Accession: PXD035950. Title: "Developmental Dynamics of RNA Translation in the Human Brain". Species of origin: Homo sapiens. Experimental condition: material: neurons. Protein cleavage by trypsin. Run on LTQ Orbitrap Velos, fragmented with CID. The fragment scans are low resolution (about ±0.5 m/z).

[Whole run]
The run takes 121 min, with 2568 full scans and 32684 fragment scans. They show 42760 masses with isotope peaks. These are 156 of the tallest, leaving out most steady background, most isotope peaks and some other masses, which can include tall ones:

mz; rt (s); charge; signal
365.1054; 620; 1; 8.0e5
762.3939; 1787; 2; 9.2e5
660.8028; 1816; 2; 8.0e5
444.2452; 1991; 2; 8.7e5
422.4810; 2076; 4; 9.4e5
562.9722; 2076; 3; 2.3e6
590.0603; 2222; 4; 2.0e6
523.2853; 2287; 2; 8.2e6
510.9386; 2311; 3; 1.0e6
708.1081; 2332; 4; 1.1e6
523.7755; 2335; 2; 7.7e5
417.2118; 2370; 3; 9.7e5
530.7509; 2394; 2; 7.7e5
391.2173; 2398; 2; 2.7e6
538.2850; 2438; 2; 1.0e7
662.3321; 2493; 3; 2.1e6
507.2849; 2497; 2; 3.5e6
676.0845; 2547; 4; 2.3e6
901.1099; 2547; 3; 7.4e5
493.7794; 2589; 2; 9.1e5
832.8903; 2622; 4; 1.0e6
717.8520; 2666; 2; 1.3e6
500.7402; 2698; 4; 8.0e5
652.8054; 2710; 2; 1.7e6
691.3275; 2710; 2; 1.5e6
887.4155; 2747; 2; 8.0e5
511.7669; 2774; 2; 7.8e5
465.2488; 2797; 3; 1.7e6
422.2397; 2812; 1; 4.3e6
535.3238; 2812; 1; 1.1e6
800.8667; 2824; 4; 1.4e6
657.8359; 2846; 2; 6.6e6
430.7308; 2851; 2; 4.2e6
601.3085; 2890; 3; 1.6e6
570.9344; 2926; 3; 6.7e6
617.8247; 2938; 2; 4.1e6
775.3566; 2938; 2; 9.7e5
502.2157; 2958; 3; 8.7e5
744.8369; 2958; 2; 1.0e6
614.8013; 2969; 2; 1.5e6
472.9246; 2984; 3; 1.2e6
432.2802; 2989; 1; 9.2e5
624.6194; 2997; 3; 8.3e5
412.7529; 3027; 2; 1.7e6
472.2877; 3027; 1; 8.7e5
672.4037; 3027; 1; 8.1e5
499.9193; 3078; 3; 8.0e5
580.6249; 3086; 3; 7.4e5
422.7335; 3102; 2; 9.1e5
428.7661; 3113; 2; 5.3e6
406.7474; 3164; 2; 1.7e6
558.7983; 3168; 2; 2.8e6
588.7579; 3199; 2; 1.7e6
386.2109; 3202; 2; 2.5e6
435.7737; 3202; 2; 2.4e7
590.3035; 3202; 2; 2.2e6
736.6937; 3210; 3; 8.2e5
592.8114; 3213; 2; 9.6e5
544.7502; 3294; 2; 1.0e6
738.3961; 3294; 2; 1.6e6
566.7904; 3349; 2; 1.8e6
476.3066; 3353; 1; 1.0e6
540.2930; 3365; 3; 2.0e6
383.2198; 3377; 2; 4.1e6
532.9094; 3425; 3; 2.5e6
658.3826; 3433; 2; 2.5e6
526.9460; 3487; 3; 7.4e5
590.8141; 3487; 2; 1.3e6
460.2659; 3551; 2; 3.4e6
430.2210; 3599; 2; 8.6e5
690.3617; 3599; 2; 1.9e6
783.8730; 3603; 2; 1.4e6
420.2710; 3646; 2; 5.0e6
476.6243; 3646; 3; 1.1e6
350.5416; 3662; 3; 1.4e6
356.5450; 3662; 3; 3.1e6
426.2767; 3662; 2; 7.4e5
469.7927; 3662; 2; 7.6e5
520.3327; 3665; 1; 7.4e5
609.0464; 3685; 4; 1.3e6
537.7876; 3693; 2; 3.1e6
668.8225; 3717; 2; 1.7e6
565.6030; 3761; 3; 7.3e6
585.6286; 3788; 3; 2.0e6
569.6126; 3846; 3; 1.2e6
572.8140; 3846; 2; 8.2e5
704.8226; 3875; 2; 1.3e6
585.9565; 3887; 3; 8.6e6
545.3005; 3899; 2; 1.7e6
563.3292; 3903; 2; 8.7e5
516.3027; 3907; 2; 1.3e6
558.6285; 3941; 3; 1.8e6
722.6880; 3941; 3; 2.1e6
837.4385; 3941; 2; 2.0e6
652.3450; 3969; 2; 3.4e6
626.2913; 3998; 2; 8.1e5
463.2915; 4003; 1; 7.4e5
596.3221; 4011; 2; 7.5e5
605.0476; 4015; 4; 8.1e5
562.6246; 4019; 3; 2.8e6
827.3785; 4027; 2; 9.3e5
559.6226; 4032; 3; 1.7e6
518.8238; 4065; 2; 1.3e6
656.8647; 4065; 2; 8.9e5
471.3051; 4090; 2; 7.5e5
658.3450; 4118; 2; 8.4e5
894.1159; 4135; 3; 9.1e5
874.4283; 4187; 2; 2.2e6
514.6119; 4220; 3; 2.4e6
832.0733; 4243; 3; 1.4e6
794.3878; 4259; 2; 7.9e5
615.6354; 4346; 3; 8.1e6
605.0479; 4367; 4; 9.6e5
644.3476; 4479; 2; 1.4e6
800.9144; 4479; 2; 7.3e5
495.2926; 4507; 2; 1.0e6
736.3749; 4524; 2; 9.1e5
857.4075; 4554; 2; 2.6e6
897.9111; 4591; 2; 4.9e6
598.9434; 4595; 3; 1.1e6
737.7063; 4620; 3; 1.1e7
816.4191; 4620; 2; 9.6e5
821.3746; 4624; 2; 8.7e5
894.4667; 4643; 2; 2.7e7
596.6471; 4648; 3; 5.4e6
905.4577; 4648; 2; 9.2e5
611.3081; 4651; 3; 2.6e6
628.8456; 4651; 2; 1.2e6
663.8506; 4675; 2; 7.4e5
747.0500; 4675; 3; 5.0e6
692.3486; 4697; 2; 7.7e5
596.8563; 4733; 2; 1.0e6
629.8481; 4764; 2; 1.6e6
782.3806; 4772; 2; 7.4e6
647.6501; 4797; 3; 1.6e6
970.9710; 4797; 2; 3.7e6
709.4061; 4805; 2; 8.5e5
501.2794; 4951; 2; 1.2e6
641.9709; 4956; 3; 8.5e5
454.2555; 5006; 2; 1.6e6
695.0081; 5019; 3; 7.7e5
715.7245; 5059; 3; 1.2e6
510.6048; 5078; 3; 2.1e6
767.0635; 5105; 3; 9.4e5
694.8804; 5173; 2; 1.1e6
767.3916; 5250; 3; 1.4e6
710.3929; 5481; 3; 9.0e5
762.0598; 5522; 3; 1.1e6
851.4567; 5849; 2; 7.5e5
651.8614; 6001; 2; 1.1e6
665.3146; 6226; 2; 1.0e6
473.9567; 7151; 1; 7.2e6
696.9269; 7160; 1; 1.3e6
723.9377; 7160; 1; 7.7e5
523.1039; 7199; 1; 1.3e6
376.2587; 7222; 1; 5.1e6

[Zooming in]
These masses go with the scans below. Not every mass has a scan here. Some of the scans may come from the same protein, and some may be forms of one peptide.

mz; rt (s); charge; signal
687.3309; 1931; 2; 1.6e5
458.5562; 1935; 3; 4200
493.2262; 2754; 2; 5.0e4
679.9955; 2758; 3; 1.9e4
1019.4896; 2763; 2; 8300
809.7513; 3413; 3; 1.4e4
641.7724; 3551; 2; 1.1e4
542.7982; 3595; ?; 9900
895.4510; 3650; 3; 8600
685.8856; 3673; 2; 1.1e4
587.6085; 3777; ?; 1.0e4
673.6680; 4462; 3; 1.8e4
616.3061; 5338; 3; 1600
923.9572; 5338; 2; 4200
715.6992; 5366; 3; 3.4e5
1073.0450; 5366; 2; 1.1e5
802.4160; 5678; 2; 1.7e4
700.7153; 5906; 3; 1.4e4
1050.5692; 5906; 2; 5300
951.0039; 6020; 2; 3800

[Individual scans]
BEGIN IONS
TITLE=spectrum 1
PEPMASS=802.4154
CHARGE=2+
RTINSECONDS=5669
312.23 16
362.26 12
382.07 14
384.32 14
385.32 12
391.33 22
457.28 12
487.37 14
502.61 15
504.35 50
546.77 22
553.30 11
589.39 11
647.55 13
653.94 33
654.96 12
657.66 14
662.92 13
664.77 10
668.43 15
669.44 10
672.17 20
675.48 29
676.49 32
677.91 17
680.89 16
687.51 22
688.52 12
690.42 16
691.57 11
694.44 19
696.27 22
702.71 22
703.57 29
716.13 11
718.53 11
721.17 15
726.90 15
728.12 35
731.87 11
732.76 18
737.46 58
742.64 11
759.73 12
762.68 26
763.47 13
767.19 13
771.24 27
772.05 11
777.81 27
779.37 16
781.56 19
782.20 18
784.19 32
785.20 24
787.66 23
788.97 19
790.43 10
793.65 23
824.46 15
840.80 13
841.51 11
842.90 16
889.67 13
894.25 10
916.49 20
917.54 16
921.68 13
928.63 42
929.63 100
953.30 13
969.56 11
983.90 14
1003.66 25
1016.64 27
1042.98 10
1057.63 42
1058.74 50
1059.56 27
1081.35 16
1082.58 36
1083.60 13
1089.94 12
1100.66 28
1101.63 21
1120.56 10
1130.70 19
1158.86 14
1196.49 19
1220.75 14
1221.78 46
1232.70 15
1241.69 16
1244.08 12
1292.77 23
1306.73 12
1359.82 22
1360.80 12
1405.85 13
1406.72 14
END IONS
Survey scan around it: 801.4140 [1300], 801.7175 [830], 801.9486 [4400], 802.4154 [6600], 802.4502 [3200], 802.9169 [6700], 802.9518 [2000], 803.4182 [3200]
Putative peptide: YVQLPADEVDTQLL, very strong
Labelled peaks: y5 at 589.39 | y9 at 1003.66 | y10 at 1100.66 | b3 at 391.33 | b4 at 504.35 | b7 at 787.66 | b8 at 916.49 | b10 at 1130.70 | b12 at 1359.82 | b4-NH3 at 487.37 | precursor-H2O++ at 793.65 | y10 iso1 at 1101.63 | b12 iso1 at 1360.80

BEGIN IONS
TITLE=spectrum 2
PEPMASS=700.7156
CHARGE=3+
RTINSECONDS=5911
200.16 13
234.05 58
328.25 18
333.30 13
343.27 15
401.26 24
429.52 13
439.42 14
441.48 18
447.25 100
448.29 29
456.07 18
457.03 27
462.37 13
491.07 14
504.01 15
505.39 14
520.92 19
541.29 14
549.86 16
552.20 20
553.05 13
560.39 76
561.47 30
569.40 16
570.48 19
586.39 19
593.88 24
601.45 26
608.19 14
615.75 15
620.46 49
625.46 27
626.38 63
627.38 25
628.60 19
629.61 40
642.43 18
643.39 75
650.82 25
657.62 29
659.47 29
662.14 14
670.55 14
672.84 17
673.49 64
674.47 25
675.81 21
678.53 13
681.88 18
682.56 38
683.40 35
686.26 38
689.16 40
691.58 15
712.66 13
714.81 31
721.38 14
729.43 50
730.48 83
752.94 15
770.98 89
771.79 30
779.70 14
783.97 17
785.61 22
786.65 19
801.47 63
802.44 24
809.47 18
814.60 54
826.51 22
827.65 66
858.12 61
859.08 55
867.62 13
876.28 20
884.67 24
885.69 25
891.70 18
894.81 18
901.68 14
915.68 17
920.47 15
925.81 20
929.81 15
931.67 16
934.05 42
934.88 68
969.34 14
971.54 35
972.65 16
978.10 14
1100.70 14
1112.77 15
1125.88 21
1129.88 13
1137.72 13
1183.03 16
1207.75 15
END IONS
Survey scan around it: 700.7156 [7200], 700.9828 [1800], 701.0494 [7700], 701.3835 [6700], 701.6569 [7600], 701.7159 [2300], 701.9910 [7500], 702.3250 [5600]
Putative peptide: ASNLSGLSLQEAQQILNVSK, very strong
Labelled peaks: y2 at 234.05 | y3 at 333.30 | y4 at 447.25 | y5 at 560.39 | y6 at 673.49 | y7 at 801.47 | y11++ at 629.61 | y12++ at 686.26 | y13++ at 729.43 | y15++ at 814.60 | y16++ at 858.12 | b7 at 643.39 | b8 at 730.48 | b12++ at 586.39 | b14++ at 714.81 | b15++ at 770.98 | b16++ at 827.65 | b17++ at 884.67 | b18++ at 934.05 | b7-NH3 at 626.38 | b10 or y18++ at 971.54 | y4 iso1 at 448.29 | y5 iso1 at 561.47 | b7-NH3 iso1 at 627.38 | y6 iso1 at 674.47 | y7 iso1 at 802.44

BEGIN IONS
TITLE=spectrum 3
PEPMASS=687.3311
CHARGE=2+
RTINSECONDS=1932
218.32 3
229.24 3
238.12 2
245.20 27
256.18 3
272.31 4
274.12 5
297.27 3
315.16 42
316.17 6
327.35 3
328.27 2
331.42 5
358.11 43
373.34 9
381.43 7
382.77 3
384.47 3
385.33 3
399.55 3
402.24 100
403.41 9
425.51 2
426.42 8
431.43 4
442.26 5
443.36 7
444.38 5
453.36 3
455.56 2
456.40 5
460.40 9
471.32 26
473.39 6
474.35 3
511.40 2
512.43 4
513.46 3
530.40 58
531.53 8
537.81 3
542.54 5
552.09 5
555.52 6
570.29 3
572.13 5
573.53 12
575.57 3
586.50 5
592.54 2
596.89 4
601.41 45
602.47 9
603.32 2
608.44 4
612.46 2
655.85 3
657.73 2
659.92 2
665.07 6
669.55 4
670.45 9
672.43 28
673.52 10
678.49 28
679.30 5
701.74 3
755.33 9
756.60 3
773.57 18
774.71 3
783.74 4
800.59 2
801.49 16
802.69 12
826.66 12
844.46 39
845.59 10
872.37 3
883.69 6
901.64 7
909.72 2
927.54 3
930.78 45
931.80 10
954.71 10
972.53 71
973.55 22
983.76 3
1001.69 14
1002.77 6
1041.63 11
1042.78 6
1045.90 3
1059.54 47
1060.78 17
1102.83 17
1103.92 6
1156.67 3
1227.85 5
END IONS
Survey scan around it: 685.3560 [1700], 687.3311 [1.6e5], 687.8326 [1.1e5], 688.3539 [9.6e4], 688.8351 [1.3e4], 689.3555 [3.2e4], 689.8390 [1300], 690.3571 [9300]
Putative peptide: GDVTAEEAAGASPAK, very strong
Labelled peaks: y2 at 218.32 | y3 at 315.16 | y4 at 402.24 | y5 at 473.39 | y6 at 530.40 | y7 at 601.41 | y8 at 672.43 | y9 at 801.49 | y10 at 930.78 | y11 at 1001.69 | y12 at 1102.83 | b3 at 272.31 | b4 at 373.34 | b6 at 573.53 | b8 at 773.57 | b9 at 844.46 | b11 at 972.53 | b12 at 1059.54 | b13 at 1156.67 | y3-H2O at 297.27 | y5-NH3 at 456.40 | y6-H2O at 512.43 | b5-H2O at 426.42 | b8-H2O at 755.33 | b12-H2O at 1041.63 | precursor-H2O++ at 678.49 | y4 iso1 at 403.41 | y6 iso1 at 531.53 | y7 iso1 at 602.47 | y8 iso1 at 673.52 | b8 iso1 at 774.71 | b9 iso1 at 845.59 | y10 iso1 at 931.80 | b11 iso1 at 973.55 | y11 iso1 at 1002.77 | b12-H2O iso1 at 1042.78 | y12 iso1 at 1103.92

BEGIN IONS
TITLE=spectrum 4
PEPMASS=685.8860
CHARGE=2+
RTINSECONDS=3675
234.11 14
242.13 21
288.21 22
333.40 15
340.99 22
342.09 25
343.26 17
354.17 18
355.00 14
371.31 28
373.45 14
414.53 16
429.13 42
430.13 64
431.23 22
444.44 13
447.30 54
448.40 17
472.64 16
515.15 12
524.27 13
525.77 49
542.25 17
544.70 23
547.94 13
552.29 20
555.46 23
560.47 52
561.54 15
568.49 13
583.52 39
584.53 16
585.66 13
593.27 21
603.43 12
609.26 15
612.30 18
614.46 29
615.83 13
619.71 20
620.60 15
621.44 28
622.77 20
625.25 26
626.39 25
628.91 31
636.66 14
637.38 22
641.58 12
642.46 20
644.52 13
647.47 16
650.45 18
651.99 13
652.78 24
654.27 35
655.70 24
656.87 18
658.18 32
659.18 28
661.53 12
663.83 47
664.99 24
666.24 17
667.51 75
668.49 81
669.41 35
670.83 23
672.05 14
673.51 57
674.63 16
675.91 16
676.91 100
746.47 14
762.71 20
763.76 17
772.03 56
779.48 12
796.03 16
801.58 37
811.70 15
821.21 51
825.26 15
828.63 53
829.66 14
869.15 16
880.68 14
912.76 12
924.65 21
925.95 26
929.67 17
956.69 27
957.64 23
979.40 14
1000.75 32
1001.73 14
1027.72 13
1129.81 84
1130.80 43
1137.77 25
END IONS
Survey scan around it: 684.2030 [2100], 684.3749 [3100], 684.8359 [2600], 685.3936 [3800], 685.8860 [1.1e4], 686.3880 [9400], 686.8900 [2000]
Compared with scan 2, the neutral mass is about 729.37 Da lighter. Recurring here: scan 2's y2, y3, y4, y5, y6 and y7.
Putative peptide: LQEAQQILNVSK, very strong
Labelled peaks: y2 at 234.11 | y3 at 333.40 | y4 at 447.30 | y5 at 560.47 | y6 at 673.51 | y7 at 801.58 | y8 at 929.67 | y9 at 1000.75 | y10 at 1129.81 | b2 at 242.13 | b3 at 371.31 | b8 at 924.65 | b10 at 1137.77 | b5-H2O at 552.29 | precursor-H2O++ at 676.91 | y4 iso1 at 448.40 | y5 iso1 at 561.54 | y6 iso1 at 674.63 | y9 iso1 at 1001.73 | y10 iso1 at 1130.80

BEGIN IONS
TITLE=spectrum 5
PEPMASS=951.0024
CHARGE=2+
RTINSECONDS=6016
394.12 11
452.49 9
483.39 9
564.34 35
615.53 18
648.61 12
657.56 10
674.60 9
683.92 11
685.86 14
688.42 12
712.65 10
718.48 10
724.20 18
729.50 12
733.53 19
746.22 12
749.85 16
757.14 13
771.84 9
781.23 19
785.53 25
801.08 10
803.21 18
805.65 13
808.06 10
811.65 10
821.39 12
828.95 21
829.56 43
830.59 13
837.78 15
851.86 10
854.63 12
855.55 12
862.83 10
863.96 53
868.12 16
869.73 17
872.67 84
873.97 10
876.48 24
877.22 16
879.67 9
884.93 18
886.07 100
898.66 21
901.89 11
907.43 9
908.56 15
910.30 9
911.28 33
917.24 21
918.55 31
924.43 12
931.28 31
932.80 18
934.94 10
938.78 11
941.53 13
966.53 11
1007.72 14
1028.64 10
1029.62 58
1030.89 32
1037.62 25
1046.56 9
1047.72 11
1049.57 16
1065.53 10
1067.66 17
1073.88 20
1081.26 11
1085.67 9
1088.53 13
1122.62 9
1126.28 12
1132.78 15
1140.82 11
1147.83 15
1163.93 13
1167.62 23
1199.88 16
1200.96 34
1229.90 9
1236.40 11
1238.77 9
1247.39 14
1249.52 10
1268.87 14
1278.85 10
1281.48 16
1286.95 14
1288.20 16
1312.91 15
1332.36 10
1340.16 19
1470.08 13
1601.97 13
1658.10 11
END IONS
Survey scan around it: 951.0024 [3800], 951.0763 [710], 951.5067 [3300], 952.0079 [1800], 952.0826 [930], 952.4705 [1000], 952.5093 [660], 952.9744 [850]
Putative peptide: SAAASNLSGLSLQEAQQIL, weak
Labelled peaks: y7 at 829.56 | y9 at 1029.62 | y11 at 1199.88 | y12 at 1286.95 | b7 at 615.53 | b10 at 872.67 | b13 at 1200.96 | y4-H2O at 483.39 | b10-H2O at 854.63 | b10-NH3 at 855.55 | b11-H2O at 941.53 | y7 iso1 at 830.59

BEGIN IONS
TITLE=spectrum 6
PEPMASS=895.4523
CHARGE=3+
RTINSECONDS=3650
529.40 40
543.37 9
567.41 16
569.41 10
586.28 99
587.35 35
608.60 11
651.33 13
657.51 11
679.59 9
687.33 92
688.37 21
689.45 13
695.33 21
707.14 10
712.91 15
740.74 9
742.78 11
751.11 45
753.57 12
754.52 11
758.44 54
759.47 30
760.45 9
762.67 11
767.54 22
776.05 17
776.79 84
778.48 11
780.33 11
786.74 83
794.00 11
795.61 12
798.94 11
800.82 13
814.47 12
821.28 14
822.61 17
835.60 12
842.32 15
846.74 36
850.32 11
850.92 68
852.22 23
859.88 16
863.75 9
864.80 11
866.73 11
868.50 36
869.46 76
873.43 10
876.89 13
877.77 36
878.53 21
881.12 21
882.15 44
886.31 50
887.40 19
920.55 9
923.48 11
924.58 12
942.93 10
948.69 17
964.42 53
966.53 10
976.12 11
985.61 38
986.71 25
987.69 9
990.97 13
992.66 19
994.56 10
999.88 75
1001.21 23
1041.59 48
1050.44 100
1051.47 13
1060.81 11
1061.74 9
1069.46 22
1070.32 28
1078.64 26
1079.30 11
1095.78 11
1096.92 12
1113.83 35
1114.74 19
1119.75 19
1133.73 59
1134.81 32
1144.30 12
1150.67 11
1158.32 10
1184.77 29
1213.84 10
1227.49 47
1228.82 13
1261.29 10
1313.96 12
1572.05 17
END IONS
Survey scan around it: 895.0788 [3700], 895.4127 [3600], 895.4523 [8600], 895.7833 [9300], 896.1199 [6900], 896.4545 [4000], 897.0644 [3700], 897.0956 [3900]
Putative peptide: AEGLGHEQTPLPAAQAQVQATGPEAGR, very strong
Labelled peaks: y5 at 529.40 | y6 at 586.28 | y7 at 687.33 | y8 at 758.44 | y9 at 886.31 | y10 at 985.61 | y11 at 1113.83 | y12 at 1184.77 | y16++ at 776.79 | y21++ at 1060.81 | b9 at 923.48 | b11 at 1133.73 | b11++ at 567.41 | b13++ at 651.33 | b15++ at 751.11 | b16++ at 786.74 | b17++ at 850.92 | b19++ at 964.42 | b20++ at 999.88 | b21++ at 1050.44 | b22++ at 1078.64 | b25++ at 1227.49 | y6 iso1 at 587.35 | y7 iso1 at 688.37 | y8 iso1 at 759.47 | y9 iso1 at 887.40 | y10 iso1 at 986.71 | y11 iso1 at 1114.74 | b11 iso1 at 1134.81

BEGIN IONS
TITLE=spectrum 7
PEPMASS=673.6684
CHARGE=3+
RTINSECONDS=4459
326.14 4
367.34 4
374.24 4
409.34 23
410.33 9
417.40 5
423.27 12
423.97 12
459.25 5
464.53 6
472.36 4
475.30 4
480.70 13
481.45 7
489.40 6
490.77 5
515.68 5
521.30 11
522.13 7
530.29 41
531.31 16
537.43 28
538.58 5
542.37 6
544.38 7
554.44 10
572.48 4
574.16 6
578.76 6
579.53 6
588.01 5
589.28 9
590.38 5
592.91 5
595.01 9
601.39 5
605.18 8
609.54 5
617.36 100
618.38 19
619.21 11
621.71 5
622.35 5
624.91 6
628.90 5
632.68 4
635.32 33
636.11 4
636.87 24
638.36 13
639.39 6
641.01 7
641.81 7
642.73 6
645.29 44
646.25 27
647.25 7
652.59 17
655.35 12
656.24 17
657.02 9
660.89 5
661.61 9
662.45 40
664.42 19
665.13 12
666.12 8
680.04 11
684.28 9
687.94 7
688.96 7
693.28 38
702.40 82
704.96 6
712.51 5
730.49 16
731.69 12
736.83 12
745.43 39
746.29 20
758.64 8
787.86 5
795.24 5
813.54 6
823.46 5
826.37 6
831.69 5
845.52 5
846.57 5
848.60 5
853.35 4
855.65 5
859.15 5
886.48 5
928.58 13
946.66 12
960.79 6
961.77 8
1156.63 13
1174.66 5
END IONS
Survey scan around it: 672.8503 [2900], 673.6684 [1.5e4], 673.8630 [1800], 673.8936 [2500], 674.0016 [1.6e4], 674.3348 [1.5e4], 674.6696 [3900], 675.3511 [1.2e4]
Putative peptide: RM(+15.99)LAM(+15.99)PIDLDTLSPEER, very strong
Labelled peaks: y4 at 530.29 | y5 at 617.36 | y6 at 730.49 | y8 at 946.66 | y10 at 1174.66 | y10++ at 588.01 | y12++ at 693.28 | b3 at 417.40 | b5 at 635.32 | b7 at 845.52 | b7++ at 423.27 | b8++ at 480.70 | b9++ at 537.43 | b10++ at 595.01 | b11++ at 645.29 | b13++ at 745.43 | y4 iso1 at 531.31 | y5 iso1 at 618.38

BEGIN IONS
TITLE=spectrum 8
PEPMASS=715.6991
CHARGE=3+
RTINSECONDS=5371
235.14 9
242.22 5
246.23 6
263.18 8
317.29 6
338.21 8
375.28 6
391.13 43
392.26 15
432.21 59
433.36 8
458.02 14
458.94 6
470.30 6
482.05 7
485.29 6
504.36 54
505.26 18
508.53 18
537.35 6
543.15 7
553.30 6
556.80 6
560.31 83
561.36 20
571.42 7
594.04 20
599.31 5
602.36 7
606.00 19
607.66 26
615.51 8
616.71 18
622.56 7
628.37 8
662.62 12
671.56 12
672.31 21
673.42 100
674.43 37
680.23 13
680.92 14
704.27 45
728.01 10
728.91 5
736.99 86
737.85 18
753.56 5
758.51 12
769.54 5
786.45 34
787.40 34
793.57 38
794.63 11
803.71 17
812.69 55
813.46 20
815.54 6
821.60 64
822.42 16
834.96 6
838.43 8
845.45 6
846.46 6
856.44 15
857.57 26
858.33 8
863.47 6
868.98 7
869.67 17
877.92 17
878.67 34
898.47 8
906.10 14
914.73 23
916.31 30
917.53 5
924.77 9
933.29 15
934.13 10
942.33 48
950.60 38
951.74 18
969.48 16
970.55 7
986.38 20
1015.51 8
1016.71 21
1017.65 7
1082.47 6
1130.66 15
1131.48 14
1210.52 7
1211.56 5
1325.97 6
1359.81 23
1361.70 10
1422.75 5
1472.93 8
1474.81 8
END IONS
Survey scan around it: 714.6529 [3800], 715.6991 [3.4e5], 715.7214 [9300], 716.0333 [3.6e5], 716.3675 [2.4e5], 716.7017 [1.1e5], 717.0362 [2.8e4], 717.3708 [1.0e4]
Against scan 1, this peptide measures about 541.26 Da heavier. Shared peaks include scan 1's b3, b4, b7, b8 and b12.
Putative peptide: YVQLPADEVDTQLLQDAAR, very strong
Labelled peaks: y2 at 246.23 | y3 at 317.29 | y4 at 432.21 | y5 at 560.31 | y6 at 673.42 | y7 at 786.45 | y8++ at 458.02 | y11++ at 615.51 | y15++ at 821.60 | y16++ at 877.92 | y17++ at 942.33 | b2 at 263.18 | b3 at 391.13 | b4 at 504.36 | b6 at 672.31 | b7 at 787.40 | b8 at 916.31 | b11++ at 616.71 | b12 at 1359.81 | b13 at 1472.93 | b13++ at 736.99 | b14++ at 793.57 | b15++ at 857.57 | b17++ at 950.60 | b18++ at 986.38 | y16-H2O++ at 868.98 | b8-H2O at 898.47 | b13-H2O++ at 728.01 | b16-H2O++ at 906.10 | a2 at 235.14 | y9++ or b9++ at 508.53 | b12-H2O++ or y12-NH3++ at 671.56 | b12++ or y12++ at 680.23 | y8 or b16++ at 914.73 | y9 or b9 at 1015.51 | y10 or b10 at 1130.66 | b3 iso1 at 392.26 | y4 iso1 at 433.36 | b4 iso1 at 505.26 | y5 iso1 at 561.36 | y6 iso1 at 674.43

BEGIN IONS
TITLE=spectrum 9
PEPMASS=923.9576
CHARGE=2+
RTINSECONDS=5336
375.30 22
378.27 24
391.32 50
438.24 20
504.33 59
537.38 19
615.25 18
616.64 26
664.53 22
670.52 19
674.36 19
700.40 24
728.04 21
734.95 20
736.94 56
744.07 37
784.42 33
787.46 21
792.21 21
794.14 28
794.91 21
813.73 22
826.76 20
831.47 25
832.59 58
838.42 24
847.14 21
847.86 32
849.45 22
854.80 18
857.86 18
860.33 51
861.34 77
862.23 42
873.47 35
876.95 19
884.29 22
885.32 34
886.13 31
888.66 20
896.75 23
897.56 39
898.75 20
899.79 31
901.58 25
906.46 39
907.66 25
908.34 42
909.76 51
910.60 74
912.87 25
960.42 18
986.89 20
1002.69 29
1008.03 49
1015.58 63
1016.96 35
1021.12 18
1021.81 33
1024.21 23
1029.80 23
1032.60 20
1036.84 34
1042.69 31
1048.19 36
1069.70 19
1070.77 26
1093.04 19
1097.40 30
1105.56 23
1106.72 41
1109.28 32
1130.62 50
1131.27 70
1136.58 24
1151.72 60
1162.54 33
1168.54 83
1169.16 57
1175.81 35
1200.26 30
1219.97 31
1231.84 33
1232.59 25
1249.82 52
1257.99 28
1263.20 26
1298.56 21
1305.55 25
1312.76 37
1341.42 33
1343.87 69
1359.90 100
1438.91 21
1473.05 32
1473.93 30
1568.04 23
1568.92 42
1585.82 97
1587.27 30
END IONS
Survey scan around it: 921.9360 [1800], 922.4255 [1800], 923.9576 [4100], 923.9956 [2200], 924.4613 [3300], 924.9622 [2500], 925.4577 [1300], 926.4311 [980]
Against scan 1, the neutral mass is about 243.08 Da heavier. Shared peaks include that scan's b3, b4, b7, b10 and b12. Moved by the same mass: that scan's y5 to 832.59 (y7 here), y10 to 1343.87 (y12 here).
Putative peptide: YVQLPADEVDTQLLQD, very strong
Labelled peaks: y3 at 375.30 | y5 at 616.64 | y7 at 832.59 | y10 at 1175.81 | y12 at 1343.87 | b3 at 391.32 | b4 at 504.33 | b7 at 787.46 | b9 at 1015.58 | b10 at 1130.62 | b11 at 1231.84 | b12 at 1359.90 | b14 at 1585.82 | y6-NH3 at 700.40

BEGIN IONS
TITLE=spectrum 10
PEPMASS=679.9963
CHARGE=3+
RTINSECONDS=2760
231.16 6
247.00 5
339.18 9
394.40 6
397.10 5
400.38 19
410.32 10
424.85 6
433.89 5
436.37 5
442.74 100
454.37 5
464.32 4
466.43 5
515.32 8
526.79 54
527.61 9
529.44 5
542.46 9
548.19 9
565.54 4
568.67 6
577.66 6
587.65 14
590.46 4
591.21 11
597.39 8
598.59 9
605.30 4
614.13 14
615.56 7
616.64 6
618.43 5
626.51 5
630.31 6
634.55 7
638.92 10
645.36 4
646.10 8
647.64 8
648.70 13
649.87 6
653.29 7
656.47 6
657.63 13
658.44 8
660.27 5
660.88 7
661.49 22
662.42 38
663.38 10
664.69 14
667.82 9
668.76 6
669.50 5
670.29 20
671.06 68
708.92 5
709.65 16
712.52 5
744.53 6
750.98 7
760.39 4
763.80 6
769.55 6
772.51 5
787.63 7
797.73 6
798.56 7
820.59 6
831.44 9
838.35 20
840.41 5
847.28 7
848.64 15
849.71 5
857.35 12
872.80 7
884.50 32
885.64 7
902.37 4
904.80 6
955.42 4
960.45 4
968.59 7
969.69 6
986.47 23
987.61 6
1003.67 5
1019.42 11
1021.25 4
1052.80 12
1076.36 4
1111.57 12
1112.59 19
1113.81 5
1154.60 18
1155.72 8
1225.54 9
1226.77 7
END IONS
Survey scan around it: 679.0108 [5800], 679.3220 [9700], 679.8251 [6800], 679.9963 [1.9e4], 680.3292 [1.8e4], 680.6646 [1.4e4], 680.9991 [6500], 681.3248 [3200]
Putative peptide: EAAGATGDAIEPAPPSQGAEAK, strong
Labelled peaks: y9 at 884.50 | y9++ at 442.74 | y11 at 1052.80 | y11++ at 526.79 | y12++ at 591.21 | b5 at 400.38 | b10 at 857.35 | b11 at 986.47 | b12++ at 542.46 | b13 at 1154.60 | y13-H2O++ at 638.92 | b16-H2O++ at 709.65 | y9 iso1 at 885.64 | b11 iso1 at 987.61 | b13 iso1 at 1155.72

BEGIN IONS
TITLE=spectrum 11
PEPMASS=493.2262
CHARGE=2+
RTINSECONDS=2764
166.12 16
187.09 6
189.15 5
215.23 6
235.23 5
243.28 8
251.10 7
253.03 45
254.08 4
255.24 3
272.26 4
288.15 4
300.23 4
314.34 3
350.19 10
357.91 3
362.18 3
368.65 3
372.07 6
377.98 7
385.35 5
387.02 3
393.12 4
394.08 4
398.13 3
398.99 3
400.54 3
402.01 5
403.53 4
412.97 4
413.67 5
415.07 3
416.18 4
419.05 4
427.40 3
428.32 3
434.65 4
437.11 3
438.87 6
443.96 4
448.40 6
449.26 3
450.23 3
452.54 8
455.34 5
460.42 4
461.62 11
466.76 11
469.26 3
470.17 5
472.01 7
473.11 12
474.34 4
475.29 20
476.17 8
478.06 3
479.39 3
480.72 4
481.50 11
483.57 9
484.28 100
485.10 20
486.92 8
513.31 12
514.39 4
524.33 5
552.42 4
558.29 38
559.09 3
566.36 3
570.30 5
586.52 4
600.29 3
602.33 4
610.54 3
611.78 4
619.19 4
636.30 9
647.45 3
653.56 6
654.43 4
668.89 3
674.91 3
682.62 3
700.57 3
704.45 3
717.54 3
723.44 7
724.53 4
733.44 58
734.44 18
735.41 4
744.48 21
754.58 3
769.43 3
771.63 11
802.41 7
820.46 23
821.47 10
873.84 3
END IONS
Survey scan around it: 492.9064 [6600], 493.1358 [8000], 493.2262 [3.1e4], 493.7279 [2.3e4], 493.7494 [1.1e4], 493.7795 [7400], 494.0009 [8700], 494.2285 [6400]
Putative peptide: IHVYGYSM(+15.99), very strong
Labelled peaks: y1 at 166.12 | y2 at 253.03 | y3 at 416.18 | y4 at 473.11 | y5 at 636.30 | b2 at 251.10 | b3 at 350.19 | b4 at 513.31 | b5 at 570.30 | b6 at 733.44 | b7 at 820.46 | y3-H2O at 398.13 | b7-H2O at 802.41 | precursor-H2O++ at 484.28 | b4 iso1 at 514.39 | b6 iso1 at 734.44 | b7 iso1 at 821.47

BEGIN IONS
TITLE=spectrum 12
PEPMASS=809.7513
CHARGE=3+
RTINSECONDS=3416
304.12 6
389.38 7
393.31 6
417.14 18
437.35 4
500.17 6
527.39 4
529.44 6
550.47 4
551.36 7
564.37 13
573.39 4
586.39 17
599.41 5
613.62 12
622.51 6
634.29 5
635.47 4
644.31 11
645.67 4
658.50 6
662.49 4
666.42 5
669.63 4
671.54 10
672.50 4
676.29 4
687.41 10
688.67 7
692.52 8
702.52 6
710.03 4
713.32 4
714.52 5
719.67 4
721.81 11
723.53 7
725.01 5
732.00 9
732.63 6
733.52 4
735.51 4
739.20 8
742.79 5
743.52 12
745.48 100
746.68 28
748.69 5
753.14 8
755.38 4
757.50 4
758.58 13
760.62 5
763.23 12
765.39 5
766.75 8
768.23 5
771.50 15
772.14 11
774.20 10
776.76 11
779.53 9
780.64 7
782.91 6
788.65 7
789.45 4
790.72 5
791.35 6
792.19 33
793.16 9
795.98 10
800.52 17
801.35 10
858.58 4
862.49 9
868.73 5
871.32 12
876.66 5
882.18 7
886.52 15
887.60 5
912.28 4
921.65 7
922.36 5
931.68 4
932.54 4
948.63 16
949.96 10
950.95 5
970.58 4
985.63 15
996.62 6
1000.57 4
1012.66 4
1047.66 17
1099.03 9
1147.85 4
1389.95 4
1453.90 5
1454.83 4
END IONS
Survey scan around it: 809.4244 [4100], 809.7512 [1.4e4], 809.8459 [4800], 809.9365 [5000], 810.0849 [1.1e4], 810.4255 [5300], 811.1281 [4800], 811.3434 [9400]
Compared with scan 6, the neutral mass is about 257.10 Da lighter. Shared peaks include scan 6's y5, y6, y7, y8, y9, y10 and y16++. Moved by the same mass, divided by the ion's charge: that scan's b9 to 666.42 (b6 here), b11 to 876.66 (b8 here), b15++ to 622.51 (b12++ here), b20++ to 871.32 (b17++ here), b21++ to 921.65 (b18++ here).
Putative peptide: LGHEQTPLPAAQAQVQATGPEAGR, very strong
Labelled peaks: y5 at 529.44 | y6 at 586.39 | y7 at 687.41 | y8 at 758.58 | y9 at 886.52 | y10 at 985.63 | y14++ at 692.52 | y16++ at 776.76 | b4 at 437.35 | b6 at 666.42 | b8 at 876.66 | b12++ at 622.51 | b14++ at 721.81 | b15++ at 771.50 | b17++ at 871.32 | b18++ at 921.65 | b19++ at 949.96 | b22++ at 1099.03 | b7-H2O at 745.48 | b12-H2O++ at 613.62 | y9 iso1 at 887.60

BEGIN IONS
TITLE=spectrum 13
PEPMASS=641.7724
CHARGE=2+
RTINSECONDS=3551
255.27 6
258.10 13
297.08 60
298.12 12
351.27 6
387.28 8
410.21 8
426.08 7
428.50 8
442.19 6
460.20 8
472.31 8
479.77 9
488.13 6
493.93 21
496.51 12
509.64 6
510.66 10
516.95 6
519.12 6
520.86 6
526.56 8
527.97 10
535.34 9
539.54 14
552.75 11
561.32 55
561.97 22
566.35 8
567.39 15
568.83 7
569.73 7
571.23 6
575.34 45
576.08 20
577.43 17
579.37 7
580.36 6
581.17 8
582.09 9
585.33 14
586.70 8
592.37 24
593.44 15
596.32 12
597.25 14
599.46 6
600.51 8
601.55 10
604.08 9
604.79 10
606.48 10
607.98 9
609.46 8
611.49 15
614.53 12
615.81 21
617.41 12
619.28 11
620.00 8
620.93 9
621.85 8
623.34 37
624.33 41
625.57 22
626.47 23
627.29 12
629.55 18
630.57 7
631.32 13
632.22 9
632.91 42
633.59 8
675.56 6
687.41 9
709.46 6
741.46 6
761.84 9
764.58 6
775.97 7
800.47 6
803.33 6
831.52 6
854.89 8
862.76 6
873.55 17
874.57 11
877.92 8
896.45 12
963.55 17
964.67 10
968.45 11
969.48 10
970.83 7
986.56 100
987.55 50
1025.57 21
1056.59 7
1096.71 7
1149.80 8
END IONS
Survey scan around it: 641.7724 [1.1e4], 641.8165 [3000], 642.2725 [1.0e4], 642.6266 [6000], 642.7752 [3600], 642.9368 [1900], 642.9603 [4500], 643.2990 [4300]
Putative peptide: WAEYHADIYD, very strong
Labelled peaks: y2 at 297.08 | y3 at 410.21 | y5 at 596.32 | y7 at 896.45 | y8 at 1025.57 | y9 at 1096.71 | b2 at 258.10 | b3 at 387.28 | b5 at 687.41 | b7 at 873.55 | b8 at 986.56 | b9 at 1149.80 | b9++ at 575.34 | b8-H2O at 968.45 | precursor-H2O++ at 632.91 | b7 iso1 at 874.57 | b8 iso1 at 987.55

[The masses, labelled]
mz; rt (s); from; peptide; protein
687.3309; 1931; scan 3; GDVTAEEAAGASPAK; MARCKSL1
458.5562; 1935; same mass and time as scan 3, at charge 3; GDVTAEEAAGASPAK; MARCKSL1
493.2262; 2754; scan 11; IHVYGYSM(+15.99); PHPT1
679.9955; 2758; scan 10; EAAGATGDAIEPAPPSQGAEAK; MARCKSL1
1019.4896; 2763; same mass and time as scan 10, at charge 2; EAAGATGDAIEPAPPSQGAEAK; MARCKSL1
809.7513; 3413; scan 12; LGHEQTPLPAAQAQVQATGPEAGR; MAP6
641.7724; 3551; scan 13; WAEYHADIYD; PHPT1
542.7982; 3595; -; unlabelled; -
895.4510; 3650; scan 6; AEGLGHEQTPLPAAQAQVQATGPEAGR; MAP6
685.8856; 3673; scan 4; LQEAQQILNVSK; PAM16 (or a close relative)
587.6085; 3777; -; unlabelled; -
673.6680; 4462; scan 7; RM(+15.99)LAM(+15.99)PIDLDTLSPEER; MRPL55
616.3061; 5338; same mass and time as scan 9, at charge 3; YVQLPADEVDTQLLQD; LSM2
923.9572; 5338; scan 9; YVQLPADEVDTQLLQD; LSM2
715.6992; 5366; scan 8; YVQLPADEVDTQLLQDAAR; LSM2
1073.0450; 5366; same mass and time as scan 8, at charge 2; YVQLPADEVDTQLLQDAAR; LSM2
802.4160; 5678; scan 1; YVQLPADEVDTQLL; LSM2
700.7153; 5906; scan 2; ASNLSGLSLQEAQQILNVSK; PAM16 (or a close relative)
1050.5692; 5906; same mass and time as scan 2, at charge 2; ASNLSGLSLQEAQQILNVSK; PAM16 (or a close relative)
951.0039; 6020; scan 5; SAAASNLSGLSLQEAQQIL (only a guess); PAM16 (or a close relative), if the peptide is right

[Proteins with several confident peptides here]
- Scans 1, 8 and 9: 3 peptides of U6 snRNA-associated Sm-like protein LSm2 (LSM2, Q9Y333). These scans cover residues 69-87 of its 95 residues.
- Scans 2 and 4: 2 peptides of Mitochondrial import inner membrane translocase subunit TIM16 (PAM16, Q9Y3D7). These scans cover residues 48-67 of its 125 residues. Each could also come from a close relative. Scan 5 may belong here too.
- Scans 3 and 10: 2 peptides of MARCKS-related protein (MARCKSL1, P49006). These scans cover residues 11-25 and 56-77 of its 195 residues.
- Scans 6 and 12: 2 peptides of Microtubule-associated protein 6 (MAP6, Q96JE9). These scans cover residues 251-277 of its 813 residues.
- Scans 11 and 13: 2 peptides of 14 kDa phosphohistidine phosphatase (PHPT1, Q9NRX4). These scans cover residues 49-58 and 88-95 of its 125 residues.